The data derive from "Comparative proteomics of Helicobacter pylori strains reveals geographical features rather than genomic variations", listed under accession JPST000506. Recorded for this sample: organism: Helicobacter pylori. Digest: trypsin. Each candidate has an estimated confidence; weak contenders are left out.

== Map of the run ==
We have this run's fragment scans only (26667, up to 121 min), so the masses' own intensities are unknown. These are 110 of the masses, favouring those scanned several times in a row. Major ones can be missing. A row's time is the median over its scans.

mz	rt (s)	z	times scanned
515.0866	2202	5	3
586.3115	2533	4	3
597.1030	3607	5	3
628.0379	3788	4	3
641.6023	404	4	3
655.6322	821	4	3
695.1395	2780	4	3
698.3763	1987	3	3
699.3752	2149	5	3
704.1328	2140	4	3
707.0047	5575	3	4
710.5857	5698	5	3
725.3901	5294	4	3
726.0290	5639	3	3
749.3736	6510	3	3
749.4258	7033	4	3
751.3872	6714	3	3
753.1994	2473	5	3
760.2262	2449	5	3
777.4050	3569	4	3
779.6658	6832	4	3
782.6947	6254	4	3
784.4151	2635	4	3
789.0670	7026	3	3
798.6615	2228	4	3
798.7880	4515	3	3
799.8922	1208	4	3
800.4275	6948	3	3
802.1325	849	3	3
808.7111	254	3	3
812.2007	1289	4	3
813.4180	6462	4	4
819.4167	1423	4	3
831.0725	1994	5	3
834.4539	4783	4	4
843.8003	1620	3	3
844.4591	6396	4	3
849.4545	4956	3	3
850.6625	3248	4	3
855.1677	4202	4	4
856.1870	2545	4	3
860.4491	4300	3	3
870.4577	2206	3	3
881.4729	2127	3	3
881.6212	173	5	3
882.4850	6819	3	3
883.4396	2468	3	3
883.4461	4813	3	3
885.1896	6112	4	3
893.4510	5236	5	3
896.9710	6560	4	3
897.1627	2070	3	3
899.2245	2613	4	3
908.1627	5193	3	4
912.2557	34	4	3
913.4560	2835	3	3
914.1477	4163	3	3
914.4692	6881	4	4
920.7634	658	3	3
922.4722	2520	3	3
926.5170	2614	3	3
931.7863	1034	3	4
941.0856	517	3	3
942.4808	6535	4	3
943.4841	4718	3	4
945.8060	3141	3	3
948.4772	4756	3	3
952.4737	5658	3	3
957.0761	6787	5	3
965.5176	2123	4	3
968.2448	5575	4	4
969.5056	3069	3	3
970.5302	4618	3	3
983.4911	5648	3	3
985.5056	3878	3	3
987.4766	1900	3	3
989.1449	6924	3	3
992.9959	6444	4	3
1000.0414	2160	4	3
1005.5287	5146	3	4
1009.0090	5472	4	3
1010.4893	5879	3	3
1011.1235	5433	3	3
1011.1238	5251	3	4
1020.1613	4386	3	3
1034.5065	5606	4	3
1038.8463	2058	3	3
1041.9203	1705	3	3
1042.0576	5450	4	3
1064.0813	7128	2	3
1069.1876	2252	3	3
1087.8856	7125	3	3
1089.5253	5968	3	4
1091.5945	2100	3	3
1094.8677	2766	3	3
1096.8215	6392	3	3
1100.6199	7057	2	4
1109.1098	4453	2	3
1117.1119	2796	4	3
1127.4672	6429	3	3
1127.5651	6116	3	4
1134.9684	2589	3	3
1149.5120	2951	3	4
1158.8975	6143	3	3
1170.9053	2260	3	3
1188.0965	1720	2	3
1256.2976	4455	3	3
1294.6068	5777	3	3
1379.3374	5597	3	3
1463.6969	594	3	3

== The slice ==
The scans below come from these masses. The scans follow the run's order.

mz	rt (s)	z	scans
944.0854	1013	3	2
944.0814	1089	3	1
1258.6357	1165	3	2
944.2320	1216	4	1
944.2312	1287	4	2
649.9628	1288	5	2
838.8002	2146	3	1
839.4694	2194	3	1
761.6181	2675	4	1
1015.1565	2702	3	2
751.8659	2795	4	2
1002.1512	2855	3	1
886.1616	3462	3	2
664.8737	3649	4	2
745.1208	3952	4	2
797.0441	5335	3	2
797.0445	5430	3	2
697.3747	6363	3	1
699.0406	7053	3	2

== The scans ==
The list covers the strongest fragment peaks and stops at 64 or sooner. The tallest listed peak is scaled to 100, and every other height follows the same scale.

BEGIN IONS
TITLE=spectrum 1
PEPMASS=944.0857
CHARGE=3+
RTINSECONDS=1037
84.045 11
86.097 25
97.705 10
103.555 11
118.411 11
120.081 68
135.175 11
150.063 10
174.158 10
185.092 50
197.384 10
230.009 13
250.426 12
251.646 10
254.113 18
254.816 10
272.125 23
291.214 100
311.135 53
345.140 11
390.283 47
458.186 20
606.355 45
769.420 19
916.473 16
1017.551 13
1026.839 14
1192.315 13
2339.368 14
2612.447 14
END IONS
Possible sequences:
#1 (ac)-AASGESGTSGGGGSTEEAFMTFYSEVK(itraq4) [90%]
Ion assignments:
immonium E-H2O 84.045
immonium F 120.081
b2 185.092
b3-H2O 254.113
b3 272.125
y1 291.214
b4-H2O 311.135
internal ASGE 345.140
y2 390.283
b5 458.186
y4 606.355
y5 769.420
y6 916.473
y7 1017.551

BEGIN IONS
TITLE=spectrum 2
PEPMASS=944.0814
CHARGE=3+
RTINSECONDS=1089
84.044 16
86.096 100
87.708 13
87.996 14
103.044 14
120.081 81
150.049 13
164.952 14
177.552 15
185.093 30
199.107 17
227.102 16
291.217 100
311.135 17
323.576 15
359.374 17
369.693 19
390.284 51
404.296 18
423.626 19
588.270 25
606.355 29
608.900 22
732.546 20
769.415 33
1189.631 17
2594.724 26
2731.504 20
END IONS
Same precursor as scan 1. Shared peaks include scan 1's b2, y1, y2, y4 and y5.
Possible sequences:
#1 (ac)-AASGESGTSGGGGSTEEAFMTFYSEVK(itraq4) [60%]
Ion assignments:
immonium E-H2O 84.044
immonium F 120.081
b2 185.093
y1 291.217
b4-H2O 311.135
y2 390.284
y4 606.355
y5 769.415

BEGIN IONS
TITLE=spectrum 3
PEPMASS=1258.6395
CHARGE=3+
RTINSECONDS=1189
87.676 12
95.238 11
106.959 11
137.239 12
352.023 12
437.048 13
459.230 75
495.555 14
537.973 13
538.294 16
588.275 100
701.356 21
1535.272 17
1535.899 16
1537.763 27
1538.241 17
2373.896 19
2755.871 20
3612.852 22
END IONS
Possible sequences:
#1 (itraq4)-AQDEIPALSVSRPQTGLSFLGPEPEDLEDLYSR [60%]
Ion assignments:
b3 459.230
y4 538.294
b4 588.275
b5 701.356

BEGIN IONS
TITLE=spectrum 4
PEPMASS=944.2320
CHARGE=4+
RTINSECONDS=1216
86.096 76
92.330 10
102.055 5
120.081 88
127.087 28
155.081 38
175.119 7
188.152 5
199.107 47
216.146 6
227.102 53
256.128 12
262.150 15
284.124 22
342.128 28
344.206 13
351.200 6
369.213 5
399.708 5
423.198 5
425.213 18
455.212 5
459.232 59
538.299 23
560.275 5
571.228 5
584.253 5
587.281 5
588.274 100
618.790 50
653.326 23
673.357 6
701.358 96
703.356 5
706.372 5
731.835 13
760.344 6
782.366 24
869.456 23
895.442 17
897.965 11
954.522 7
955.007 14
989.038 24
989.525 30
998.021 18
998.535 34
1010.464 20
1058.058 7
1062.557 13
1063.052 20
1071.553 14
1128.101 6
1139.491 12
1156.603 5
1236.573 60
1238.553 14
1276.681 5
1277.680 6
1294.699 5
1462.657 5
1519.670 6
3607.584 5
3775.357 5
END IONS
Possible sequences:
#1 (itraq4)-AQDEIPALSVSRPQTGLSFLGPEPEDLEDLYSR [99%]
Ion assignments:
immonium L/I 86.096
immonium E 102.055
immonium F 120.081
internal GP-CO 127.087
internal GP 155.081
y1 175.119
a1 188.152
internal PE-CO 199.107
b1 216.146
internal PE 227.102
y2 262.150
internal GPE 284.124
internal PED 342.128
b2 344.206
internal PALS 369.213
y3 425.213
internal DEIP 455.212
b3 459.232
y4 538.299
a4 560.275
internal PEDLE 584.253
b4 588.274
y10²⁺ 618.790
y5 653.326
a5 673.357
b5 701.358
y12²⁺ 731.835
y13²⁺ 760.344
y6 782.366
b7 869.456
y7 895.442
b16²⁺ 897.965
b17²⁺ 954.522
b18-H2O²⁺ 989.038
b18-NH3²⁺ 989.525
b18²⁺ 998.021
y8 1010.464
b19-H2O²⁺ 1062.557
b19-NH3²⁺ 1063.052
b19²⁺ 1071.553
b20²⁺ 1128.101
b21²⁺ 1156.603
y10 1236.573
y12 1462.657
y13 1519.670

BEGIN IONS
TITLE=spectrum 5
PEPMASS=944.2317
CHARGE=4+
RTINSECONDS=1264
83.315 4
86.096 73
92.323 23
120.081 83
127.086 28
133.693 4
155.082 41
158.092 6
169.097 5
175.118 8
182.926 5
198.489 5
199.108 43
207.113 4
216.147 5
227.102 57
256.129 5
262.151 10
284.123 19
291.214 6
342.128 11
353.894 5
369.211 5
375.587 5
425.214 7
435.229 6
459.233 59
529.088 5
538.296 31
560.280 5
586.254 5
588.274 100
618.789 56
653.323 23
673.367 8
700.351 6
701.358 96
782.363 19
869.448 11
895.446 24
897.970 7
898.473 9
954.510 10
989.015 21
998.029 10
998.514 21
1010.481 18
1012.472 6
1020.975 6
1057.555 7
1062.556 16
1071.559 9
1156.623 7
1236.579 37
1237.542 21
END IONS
Same precursor as scan 4. Recurring here: that scan's y3, y4, y5, y6, y7, y8, y10 and y10²⁺.
Possible sequences:
#1 (itraq4)-AQDEIPALSVSRPQTGLSFLGPEPEDLEDLYSR [99%]
Ion assignments:
immonium L/I 86.096
immonium F 120.081
internal GP-CO 127.086
internal GP 155.082
y1-NH3 158.092
internal PA 169.097
y1 175.118
internal PE-CO 199.108
b1 216.147
internal PE 227.102
y2 262.151
internal GPE 284.123
internal PED 342.128
internal PALS 369.211
y3 425.214
b3 459.233
y4 538.296
a4 560.280
b4 588.274
y10²⁺ 618.789
y5 653.323
a5 673.367
b5 701.358
y6 782.363
b7 869.448
y7 895.446
b16²⁺ 897.970
b16²⁺ iso1 898.473
b17²⁺ 954.510
b18-H2O²⁺ 989.015
b18²⁺ 998.029
y8 1010.481
b19-H2O²⁺ 1062.556
b19²⁺ 1071.559
b21²⁺ 1156.623
y10 1236.579

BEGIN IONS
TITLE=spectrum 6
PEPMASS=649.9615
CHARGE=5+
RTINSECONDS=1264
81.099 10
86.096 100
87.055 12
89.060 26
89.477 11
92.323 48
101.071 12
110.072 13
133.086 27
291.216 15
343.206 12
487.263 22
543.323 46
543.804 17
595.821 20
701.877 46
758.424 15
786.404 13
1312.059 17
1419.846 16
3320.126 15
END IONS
Possible sequences:
#1 (itraq4)-DIGLPGVADAHIVLTNLTSQIGREEPNK(itraq4) [90%]
Ion assignments:
immonium L/I 86.096
immonium N 87.055
immonium Q 101.071
immonium H 110.072
y1 291.216
y7²⁺ 487.263
b4 543.323
y8²⁺ 543.804
b11²⁺ 595.821
y11²⁺ 701.877
b14²⁺ 758.424

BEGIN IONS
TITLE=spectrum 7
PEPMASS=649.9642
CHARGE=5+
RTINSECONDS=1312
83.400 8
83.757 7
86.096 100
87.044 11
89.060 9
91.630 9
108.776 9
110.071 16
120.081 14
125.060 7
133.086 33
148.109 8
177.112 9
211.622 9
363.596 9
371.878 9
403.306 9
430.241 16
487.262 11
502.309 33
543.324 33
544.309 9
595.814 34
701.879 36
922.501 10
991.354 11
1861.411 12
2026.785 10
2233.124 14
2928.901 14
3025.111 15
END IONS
Same precursor as scan 6. Recurring here: that scan's b4, b11²⁺ and y7²⁺.
Possible sequences:
#1 (itraq4)-DIGLPGVADAHIVLTNLTSQIGREEPNK(itraq4) [90%]
Ion assignments:
immonium L/I 86.096
immonium H 110.071
b3 430.241
y7²⁺ 487.262
y3 502.309
b4 543.324
b11²⁺ 595.814
y15²⁺ 922.501

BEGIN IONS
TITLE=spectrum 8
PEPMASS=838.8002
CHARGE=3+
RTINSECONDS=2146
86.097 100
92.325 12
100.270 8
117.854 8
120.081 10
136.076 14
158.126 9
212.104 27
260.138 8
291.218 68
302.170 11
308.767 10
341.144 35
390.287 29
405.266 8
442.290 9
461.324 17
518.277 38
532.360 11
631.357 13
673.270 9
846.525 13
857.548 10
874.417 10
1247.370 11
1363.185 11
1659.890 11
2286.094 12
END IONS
Possible sequences:
#1 (itraq4)-EMLIADGIDPNELLNSLAAVK(itraq4) [90%]
Ion assignments:
immonium L/I 86.097
internal PN 212.104
y1 291.218
y2 390.287
y3 461.324
b3 518.277
y4 532.360
b4 631.357
y7 846.525

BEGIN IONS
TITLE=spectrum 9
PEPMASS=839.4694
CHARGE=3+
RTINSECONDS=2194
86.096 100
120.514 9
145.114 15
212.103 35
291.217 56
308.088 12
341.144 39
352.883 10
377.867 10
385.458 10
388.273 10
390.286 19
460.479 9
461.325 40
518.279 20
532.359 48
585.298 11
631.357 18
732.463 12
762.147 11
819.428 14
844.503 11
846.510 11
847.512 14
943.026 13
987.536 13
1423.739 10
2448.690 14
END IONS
Possible sequences:
#1 (itraq4)-EMLIADGIDPNELLNSLAAVK(itraq4) via the M+2 peak [80%]
#2 (itraq4)-EMLIADGIDPNELLN(deam)SLAAVK(itraq4) via the M+1 peak [10%]
Ion assignments (best match):
immonium L/I 86.096
internal PN 212.103
y1 291.217
y2 390.286
y3 461.325
b3 518.279
y4 532.359
b4 631.357
y6 732.463
y7 846.510
y7 iso1 847.512
b8 987.536

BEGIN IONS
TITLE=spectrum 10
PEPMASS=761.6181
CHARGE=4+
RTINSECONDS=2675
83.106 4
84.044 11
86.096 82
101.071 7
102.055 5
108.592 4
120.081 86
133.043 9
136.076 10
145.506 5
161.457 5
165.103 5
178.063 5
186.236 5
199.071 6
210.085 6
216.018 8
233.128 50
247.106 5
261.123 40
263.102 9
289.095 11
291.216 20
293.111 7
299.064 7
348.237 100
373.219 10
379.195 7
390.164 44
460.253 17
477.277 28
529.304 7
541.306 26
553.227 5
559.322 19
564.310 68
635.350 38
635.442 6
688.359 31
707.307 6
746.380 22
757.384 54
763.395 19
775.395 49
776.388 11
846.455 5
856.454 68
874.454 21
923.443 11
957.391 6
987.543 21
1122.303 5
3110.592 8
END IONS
Possible sequences:
#1 (itraq4)-LDSVESVLPYEYTAFDFC(cam)QASEGK(itraq4) [99%]
Ion assignments:
immonium E-H2O 84.044
immonium L/I 86.096
immonium Q 101.071
immonium E 102.055
immonium F 120.081
immonium C(cam) 133.043
immonium Y 136.076
internal PY-CO 233.128
internal PY 261.123
internal FD 263.102
internal C(cam)Q 289.095
y1 291.216
internal YE 293.111
y2 348.237
b2 373.219
internal PYE 390.164
b3 460.253
y3 477.277
b4-H2O 541.306
internal PYEY 553.227
b4 559.322
y4 564.310
y5 635.350
b5 688.359
y6-NH3 746.380
b6-H2O 757.384
y6 763.395
b6 775.395
b7-H2O 856.454
b7 874.454
y7 923.443
b8 987.543

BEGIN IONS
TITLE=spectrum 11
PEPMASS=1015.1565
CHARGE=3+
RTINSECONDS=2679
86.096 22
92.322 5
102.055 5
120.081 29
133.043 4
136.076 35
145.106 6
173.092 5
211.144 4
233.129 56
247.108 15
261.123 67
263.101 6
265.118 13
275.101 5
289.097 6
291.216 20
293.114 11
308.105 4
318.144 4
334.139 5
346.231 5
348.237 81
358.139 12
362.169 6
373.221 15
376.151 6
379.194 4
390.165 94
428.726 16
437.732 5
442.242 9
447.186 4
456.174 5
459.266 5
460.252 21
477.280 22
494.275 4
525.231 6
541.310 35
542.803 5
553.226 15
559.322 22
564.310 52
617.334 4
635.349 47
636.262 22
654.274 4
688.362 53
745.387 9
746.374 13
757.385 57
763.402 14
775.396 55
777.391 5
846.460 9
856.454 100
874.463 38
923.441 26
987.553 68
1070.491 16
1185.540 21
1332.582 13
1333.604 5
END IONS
Same neutral mass as scan 10, at another charge and at about the same time. The peaks in common include that scan's b8, y1, y2, y3, y4, y5, y6 and y7.
Possible sequences:
#1 (itraq4)-LDSVESVLPYEYTAFDFC(cam)QASEGK(itraq4) [99%]
Ion assignments:
immonium L/I 86.096
immonium E 102.055
immonium F 120.081
immonium C(cam) 133.043
immonium Y 136.076
internal TA 173.092
internal LP 211.144
internal PY-CO 233.129
internal YT-H2O 247.108
internal PY 261.123
internal FD 263.101
internal YT 265.118
internal YE-H2O 275.101
internal C(cam)Q 289.097
y1 291.216
internal YE 293.114
internal FC(cam) 308.105
internal AFD 334.139
y2 348.237
b2 373.221
internal PYE 390.165
b3-H2O 442.242
internal YEY 456.174
y3-H2O 459.266
b3 460.252
y3 477.280
b4-H2O 541.310
internal PYEY 553.226
b4 559.322
y4 564.310
y5-H2O 617.334
y5 635.349
internal PYEYT 654.274
b5 688.362
y6-H2O 745.387
y6-NH3 746.374
b6-H2O 757.385
y6 763.402
b6 775.396
b7-H2O 856.454
b7 874.463
y7 923.441
b8 987.553
y8 1070.491
y9 1185.540
y10 1332.582

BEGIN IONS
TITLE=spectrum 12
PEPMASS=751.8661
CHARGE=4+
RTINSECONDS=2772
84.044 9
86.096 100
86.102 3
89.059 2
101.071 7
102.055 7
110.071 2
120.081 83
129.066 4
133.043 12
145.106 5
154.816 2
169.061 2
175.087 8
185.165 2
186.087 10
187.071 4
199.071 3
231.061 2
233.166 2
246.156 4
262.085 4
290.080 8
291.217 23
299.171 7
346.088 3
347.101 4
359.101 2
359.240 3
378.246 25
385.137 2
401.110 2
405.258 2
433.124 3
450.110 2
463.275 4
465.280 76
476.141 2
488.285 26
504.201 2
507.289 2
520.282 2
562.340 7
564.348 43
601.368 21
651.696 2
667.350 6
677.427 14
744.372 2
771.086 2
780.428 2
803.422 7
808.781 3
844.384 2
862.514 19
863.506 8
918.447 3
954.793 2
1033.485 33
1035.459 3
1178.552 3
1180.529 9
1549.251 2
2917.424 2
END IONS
Possible sequences:
#1 (itraq4)-TIELSDDDFLGEC(cam)EC(cam)TLGQIVSSK(itraq4) [99%]
Ion assignments:
immonium E-H2O 84.044
immonium L/I 86.096
immonium Q 101.071
immonium E 102.055
immonium F 120.081
immonium C(cam) 133.043
internal GE-H2O 169.061
internal GQ 186.087
internal GE 187.071
internal DD 231.061
b1 246.156
internal C(cam)T 262.085
internal EC(cam) 290.080
y1 291.217
internal LGQ 299.171
internal DDD 346.088
internal GEC(cam) 347.101
b2 359.240
y2 378.246
internal C(cam)EC(cam) 450.110
y3 465.280
internal GEC(cam)E 476.141
b3 488.285
y4 564.348
b4 601.368
y5 677.427
b6 803.422
y7 862.514
b7 918.447
b8 1033.485
b9 1180.529

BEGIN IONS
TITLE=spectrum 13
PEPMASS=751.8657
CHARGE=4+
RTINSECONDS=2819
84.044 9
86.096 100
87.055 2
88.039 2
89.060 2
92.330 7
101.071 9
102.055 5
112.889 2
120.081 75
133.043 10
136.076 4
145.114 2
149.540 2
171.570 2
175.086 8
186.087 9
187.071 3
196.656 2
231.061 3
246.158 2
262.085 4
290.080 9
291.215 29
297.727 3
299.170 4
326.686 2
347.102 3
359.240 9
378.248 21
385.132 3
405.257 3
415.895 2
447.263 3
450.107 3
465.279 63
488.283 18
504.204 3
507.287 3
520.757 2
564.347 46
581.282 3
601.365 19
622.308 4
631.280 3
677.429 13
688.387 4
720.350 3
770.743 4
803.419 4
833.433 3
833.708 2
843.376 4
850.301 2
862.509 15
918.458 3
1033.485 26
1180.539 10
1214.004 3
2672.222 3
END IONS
The same precursor as scan 12. Shared peaks include scan 12's b8, b9, y1, y2, y3, y4, y5 and y7.
Possible sequences:
#1 (itraq4)-TIELSDDDFLGEC(cam)EC(cam)TLGQIVSSK(itraq4) [99%]
Ion assignments:
immonium E-H2O 84.044
immonium L/I 86.096
immonium D 88.039
immonium Q 101.071
immonium E 102.055
immonium F 120.081
immonium C(cam) 133.043
internal GQ 186.087
internal GE 187.071
internal DD 231.061
b1 246.158
internal C(cam)T 262.085
internal EC(cam) 290.080
y1 291.215
internal LGQ 299.170
internal GEC(cam) 347.102
b2 359.240
y2 378.248
y3-H2O 447.263
y3 465.279
b3 488.283
y4 564.347
b4 601.365
y5 677.429
b5 688.387
b6 803.419
y7 862.509
b7 918.458
b8 1033.485
b9 1180.539

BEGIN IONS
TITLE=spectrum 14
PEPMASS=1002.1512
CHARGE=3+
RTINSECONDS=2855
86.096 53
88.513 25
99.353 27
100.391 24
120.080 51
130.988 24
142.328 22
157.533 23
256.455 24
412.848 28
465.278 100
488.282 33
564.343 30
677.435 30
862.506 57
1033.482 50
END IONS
The same neutral mass as scan 13, in a different charge state. Shared peaks include scan 13's b3, b8, y3, y4, y5 and y7.
Possible sequences:
#1 (itraq4)-TIELSDDDFLGEC(cam)EC(cam)TLGQIVSSK(itraq4) [90%]
Ion assignments:
immonium L/I 86.096
immonium F 120.080
y3 465.278
b3 488.282
y4 564.343
y5 677.435
y7 862.506
b8 1033.482

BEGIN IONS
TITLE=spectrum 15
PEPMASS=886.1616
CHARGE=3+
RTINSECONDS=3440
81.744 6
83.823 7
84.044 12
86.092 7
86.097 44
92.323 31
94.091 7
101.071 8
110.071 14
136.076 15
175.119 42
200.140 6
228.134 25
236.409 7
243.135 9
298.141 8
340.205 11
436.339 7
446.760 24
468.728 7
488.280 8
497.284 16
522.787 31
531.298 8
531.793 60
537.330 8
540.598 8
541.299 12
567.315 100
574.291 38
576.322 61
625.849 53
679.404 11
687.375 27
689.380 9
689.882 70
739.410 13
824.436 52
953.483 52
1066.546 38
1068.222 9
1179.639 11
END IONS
Possible sequences:
#1 (itraq4)-K(itraq4)FDVNTSAVQVLIEHIGNLDR [99%]
Ion assignments:
immonium E-H2O 84.044
immonium L/I 86.097
immonium Q 101.071
immonium H 110.071
y1 175.119
internal VQ-CO 200.140
internal VQ 228.134
internal IE 243.135
b3²⁺ 340.205
b5²⁺ 446.760
y8-NH3²⁺ 468.728
b6-H2O²⁺ 488.280
b6²⁺ 497.284
b7-H2O²⁺ 531.793
b8-H2O²⁺ 567.315
y5 574.291
b8²⁺ 576.322
b9²⁺ 625.849
b3 679.404
y6 687.375
b10²⁺ 689.882
b11²⁺ 739.410
y7 824.436
y8 953.483
y9 1066.546
y10 1179.639

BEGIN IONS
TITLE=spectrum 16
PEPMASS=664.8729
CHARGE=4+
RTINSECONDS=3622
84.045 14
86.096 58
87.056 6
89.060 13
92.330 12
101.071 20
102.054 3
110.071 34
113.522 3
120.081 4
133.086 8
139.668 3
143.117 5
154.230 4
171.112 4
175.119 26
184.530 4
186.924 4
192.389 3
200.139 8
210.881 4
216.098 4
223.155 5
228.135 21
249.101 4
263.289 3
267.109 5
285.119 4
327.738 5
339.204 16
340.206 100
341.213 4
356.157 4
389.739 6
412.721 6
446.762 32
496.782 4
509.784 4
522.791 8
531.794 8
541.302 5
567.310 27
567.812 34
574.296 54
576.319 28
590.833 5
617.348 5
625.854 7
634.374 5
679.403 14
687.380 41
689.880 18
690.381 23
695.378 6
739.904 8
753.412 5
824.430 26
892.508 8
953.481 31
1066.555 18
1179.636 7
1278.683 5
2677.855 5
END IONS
Same neutral mass as scan 15, at another charge, but 3 min later. Shared peaks include scan 15's b10²⁺, y1, y5, y6, y7, y8, y9 and y10.
Possible sequences:
#1 (itraq4)-K(itraq4)FDVNTSAVQVLIEHIGNLDR [99%]
Ion assignments:
immonium E-H2O 84.045
immonium L/I 86.096
immonium N 87.056
immonium Q 101.071
immonium E 102.054
immonium H 110.071
immonium F 120.081
internal AV-CO 143.117
internal AV 171.112
y1 175.119
internal VQ-CO 200.139
internal NT 216.098
internal VQ 228.135
internal EH 267.109
b3²⁺ 340.206
b4²⁺ 389.739
y7²⁺ 412.721
b5²⁺ 446.762
b7-H2O²⁺ 531.794
b8-H2O²⁺ 567.310
b8-NH3²⁺ 567.812
y5 574.296
b8²⁺ 576.319
b9-NH3²⁺ 617.348
b9²⁺ 625.854
b3 679.403
y6 687.380
b10²⁺ 689.880
b10²⁺ iso1 690.381
y12-NH3²⁺ 695.378
y7 824.430
b5 892.508
y8 953.481
y9 1066.555
y10 1179.636

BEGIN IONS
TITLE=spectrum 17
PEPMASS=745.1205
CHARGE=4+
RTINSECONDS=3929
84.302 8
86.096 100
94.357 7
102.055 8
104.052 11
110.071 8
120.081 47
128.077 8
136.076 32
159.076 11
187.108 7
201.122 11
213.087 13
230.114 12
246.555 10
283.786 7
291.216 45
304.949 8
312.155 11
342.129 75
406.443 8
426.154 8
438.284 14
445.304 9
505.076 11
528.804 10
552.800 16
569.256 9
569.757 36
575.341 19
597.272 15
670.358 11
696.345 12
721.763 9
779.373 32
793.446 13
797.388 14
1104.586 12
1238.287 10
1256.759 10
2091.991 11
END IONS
Possible sequences:
#1 (itraq4)-HGEEVTPEDVLSAAMYPDVFAHFK(itraq4) [90%]
Ion assignments:
immonium L/I 86.096
immonium E 102.055
immonium M 104.052
immonium H 110.071
immonium F 120.081
immonium Y 136.076
internal SA 159.076
internal VT 201.122
internal PD 213.087
internal SAA 230.114
y1 291.216
internal PDV 312.155
internal PED 342.129
y2 438.284
y8²⁺ 552.800
b9²⁺ 569.757
y3 575.341
b4 597.272
b5 696.345
b6-H2O 779.373
y5 793.446
b6 797.388
y8 1104.586

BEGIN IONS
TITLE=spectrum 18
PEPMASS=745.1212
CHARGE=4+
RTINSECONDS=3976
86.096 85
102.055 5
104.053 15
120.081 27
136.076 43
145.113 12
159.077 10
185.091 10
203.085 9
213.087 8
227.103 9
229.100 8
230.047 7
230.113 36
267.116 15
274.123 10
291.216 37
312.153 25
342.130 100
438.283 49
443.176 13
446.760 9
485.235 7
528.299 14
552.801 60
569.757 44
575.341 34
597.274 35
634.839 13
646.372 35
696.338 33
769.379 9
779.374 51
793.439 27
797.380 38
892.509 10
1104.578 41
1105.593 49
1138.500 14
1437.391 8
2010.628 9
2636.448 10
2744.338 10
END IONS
The same precursor as scan 17. Shared peaks include that scan's b6, b9²⁺, y1, y2, y3, y5, y8 and y8²⁺.
Possible sequences:
#1 (itraq4)-HGEEVTPEDVLSAAMYPDVFAHFK(itraq4) [90%]
Ion assignments:
immonium L/I 86.096
immonium E 102.055
immonium M 104.053
immonium F 120.081
immonium Y 136.076
internal SA 159.077
internal PD-CO 185.091
internal AM 203.085
internal PD 213.087
internal PE 227.103
internal SAA 230.113
y1 291.216
internal PDV 312.153
internal PED 342.130
y2 438.283
internal TPED 443.176
y6²⁺ 446.760
y8²⁺ 552.801
b9²⁺ 569.757
y3 575.341
b4 597.274
y4 646.372
b5 696.338
b6-H2O 779.374
y5 793.439
b6 797.380
y6 892.509
y8 1104.578
b9 1138.500

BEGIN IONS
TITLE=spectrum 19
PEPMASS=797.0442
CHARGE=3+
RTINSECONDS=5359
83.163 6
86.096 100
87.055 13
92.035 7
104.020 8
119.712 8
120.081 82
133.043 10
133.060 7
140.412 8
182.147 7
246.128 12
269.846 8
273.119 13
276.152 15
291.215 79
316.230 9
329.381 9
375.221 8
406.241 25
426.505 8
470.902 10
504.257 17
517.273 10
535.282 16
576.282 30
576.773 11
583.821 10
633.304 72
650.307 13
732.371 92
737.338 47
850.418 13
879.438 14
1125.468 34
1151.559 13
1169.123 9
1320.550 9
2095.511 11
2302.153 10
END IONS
Possible sequences:
#1 (itraq4)-MVEEVFSNAIDC(cam)LSDEDK(itraq4) [99%]
Ion assignments:
immonium L/I 86.096
immonium N 87.055
immonium F 120.081
immonium C(cam) 133.043
internal SNA 273.119
b1 276.152
y1 291.215
b2 375.221
y2 406.241
b3 504.257
y3-H2O 517.273
y3 535.282
b4 633.304
y4 650.307
b5 732.371
y5 737.338
y6 850.418
b6 879.438
y8 1125.468
b9 1151.559

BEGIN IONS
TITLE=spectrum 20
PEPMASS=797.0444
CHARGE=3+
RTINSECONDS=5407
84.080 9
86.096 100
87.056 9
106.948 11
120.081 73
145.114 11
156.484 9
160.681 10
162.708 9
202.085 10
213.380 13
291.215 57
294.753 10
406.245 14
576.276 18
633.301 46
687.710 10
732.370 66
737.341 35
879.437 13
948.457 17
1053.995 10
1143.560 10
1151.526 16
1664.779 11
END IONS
The same precursor as scan 19. Recurring here: that scan's b4, b5, b6, y1, y2 and y5.
Possible sequences:
#1 (itraq4)-MVEEVFSNAIDC(cam)LSDEDK(itraq4) [90%]
Ion assignments:
immonium L/I 86.096
immonium N 87.056
immonium F 120.081
y1 291.215
y2 406.245
b4 633.301
b5 732.370
y5 737.341
b6 879.437
b7-H2O 948.457

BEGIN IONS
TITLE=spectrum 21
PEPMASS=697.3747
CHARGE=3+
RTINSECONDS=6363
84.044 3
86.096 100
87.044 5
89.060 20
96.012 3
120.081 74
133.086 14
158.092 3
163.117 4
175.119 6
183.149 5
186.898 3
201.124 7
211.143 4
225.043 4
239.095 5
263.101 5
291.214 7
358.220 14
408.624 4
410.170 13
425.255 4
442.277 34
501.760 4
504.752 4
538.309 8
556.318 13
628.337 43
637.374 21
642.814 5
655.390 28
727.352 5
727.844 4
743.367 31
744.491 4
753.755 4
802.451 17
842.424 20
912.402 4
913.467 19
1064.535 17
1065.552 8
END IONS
Possible sequences:
#1 (itraq4)-VNPTVFFDIAVDGEPLGR [99%]
Ion assignments:
immonium E-H2O 84.044
immonium L/I 86.096
immonium F 120.081
y1-NH3 158.092
y1 175.119
internal PL-CO 183.149
internal TV 201.124
internal PL 211.143
internal FD 263.101
b2 358.220
internal FFD 410.170
y4-NH3 425.255
y4 442.277
b4-H2O 538.309
b4 556.318
y6 628.337
b5-H2O 637.374
b5 655.390
y7 743.367
b6 802.451
y8 842.424
y9 913.467
b8 1064.535

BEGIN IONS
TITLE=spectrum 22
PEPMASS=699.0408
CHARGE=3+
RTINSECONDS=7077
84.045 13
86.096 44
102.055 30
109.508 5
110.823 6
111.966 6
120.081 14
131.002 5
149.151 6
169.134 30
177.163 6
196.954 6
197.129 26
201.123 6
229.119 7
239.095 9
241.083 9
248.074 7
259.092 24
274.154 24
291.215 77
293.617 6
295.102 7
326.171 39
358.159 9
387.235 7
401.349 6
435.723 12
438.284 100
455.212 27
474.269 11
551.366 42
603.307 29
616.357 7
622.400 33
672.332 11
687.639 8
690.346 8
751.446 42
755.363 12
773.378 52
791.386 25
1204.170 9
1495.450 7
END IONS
Possible sequences:
#1 (itraq4)-EISESTPVEEVEALFK(itraq4) [99%]
Ion assignments:
immonium E-H2O 84.045
immonium L/I 86.096
immonium E 102.055
immonium F 120.081
internal PV-CO 169.134
internal PV 197.129
internal IS 201.123
internal VE 229.119
internal EE-H2O 241.083
internal EE 259.092
b1 274.154
y1 291.215
internal PVE 326.171
internal VEE 358.159
b2 387.235
y2 438.284
internal PVEE 455.212
b3 474.269
y3 551.366
b4 603.307
y4 622.400
b5-H2O 672.332
b5 690.346
y5 751.446
b6-H2O 773.378
b6 791.386

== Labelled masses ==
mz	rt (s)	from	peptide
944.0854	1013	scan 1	(ac)-AASGESGTSGGGGSTEEAFMTFYSEVK(itraq4)
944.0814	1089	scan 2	(ac)-AASGESGTSGGGGSTEEAFMTFYSEVK(itraq4) (uncertain)
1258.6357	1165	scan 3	(itraq4)-AQDEIPALSVSRPQTGLSFLGPEPEDLEDLYSR (uncertain)
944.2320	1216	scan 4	(itraq4)-AQDEIPALSVSRPQTGLSFLGPEPEDLEDLYSR
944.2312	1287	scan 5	(itraq4)-AQDEIPALSVSRPQTGLSFLGPEPEDLEDLYSR
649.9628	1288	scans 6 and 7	(itraq4)-DIGLPGVADAHIVLTNLTSQIGREEPNK(itraq4)
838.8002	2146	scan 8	(itraq4)-EMLIADGIDPNELLNSLAAVK(itraq4)
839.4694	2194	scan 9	(itraq4)-EMLIADGIDPNELLNSLAAVK(itraq4) via the M+2 peak (uncertain)
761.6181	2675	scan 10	(itraq4)-LDSVESVLPYEYTAFDFC(cam)QASEGK(itraq4)
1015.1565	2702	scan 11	(itraq4)-LDSVESVLPYEYTAFDFC(cam)QASEGK(itraq4)
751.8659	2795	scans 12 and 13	(itraq4)-TIELSDDDFLGEC(cam)EC(cam)TLGQIVSSK(itraq4)
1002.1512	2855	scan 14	(itraq4)-TIELSDDDFLGEC(cam)EC(cam)TLGQIVSSK(itraq4)
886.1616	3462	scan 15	(itraq4)-K(itraq4)FDVNTSAVQVLIEHIGNLDR
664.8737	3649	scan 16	(itraq4)-K(itraq4)FDVNTSAVQVLIEHIGNLDR
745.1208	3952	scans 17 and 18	(itraq4)-HGEEVTPEDVLSAAMYPDVFAHFK(itraq4)
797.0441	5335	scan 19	(itraq4)-MVEEVFSNAIDC(cam)LSDEDK(itraq4)
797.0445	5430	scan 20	(itraq4)-MVEEVFSNAIDC(cam)LSDEDK(itraq4)
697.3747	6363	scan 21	(itraq4)-VNPTVFFDIAVDGEPLGR
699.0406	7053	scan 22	(itraq4)-EISESTPVEEVEALFK(itraq4)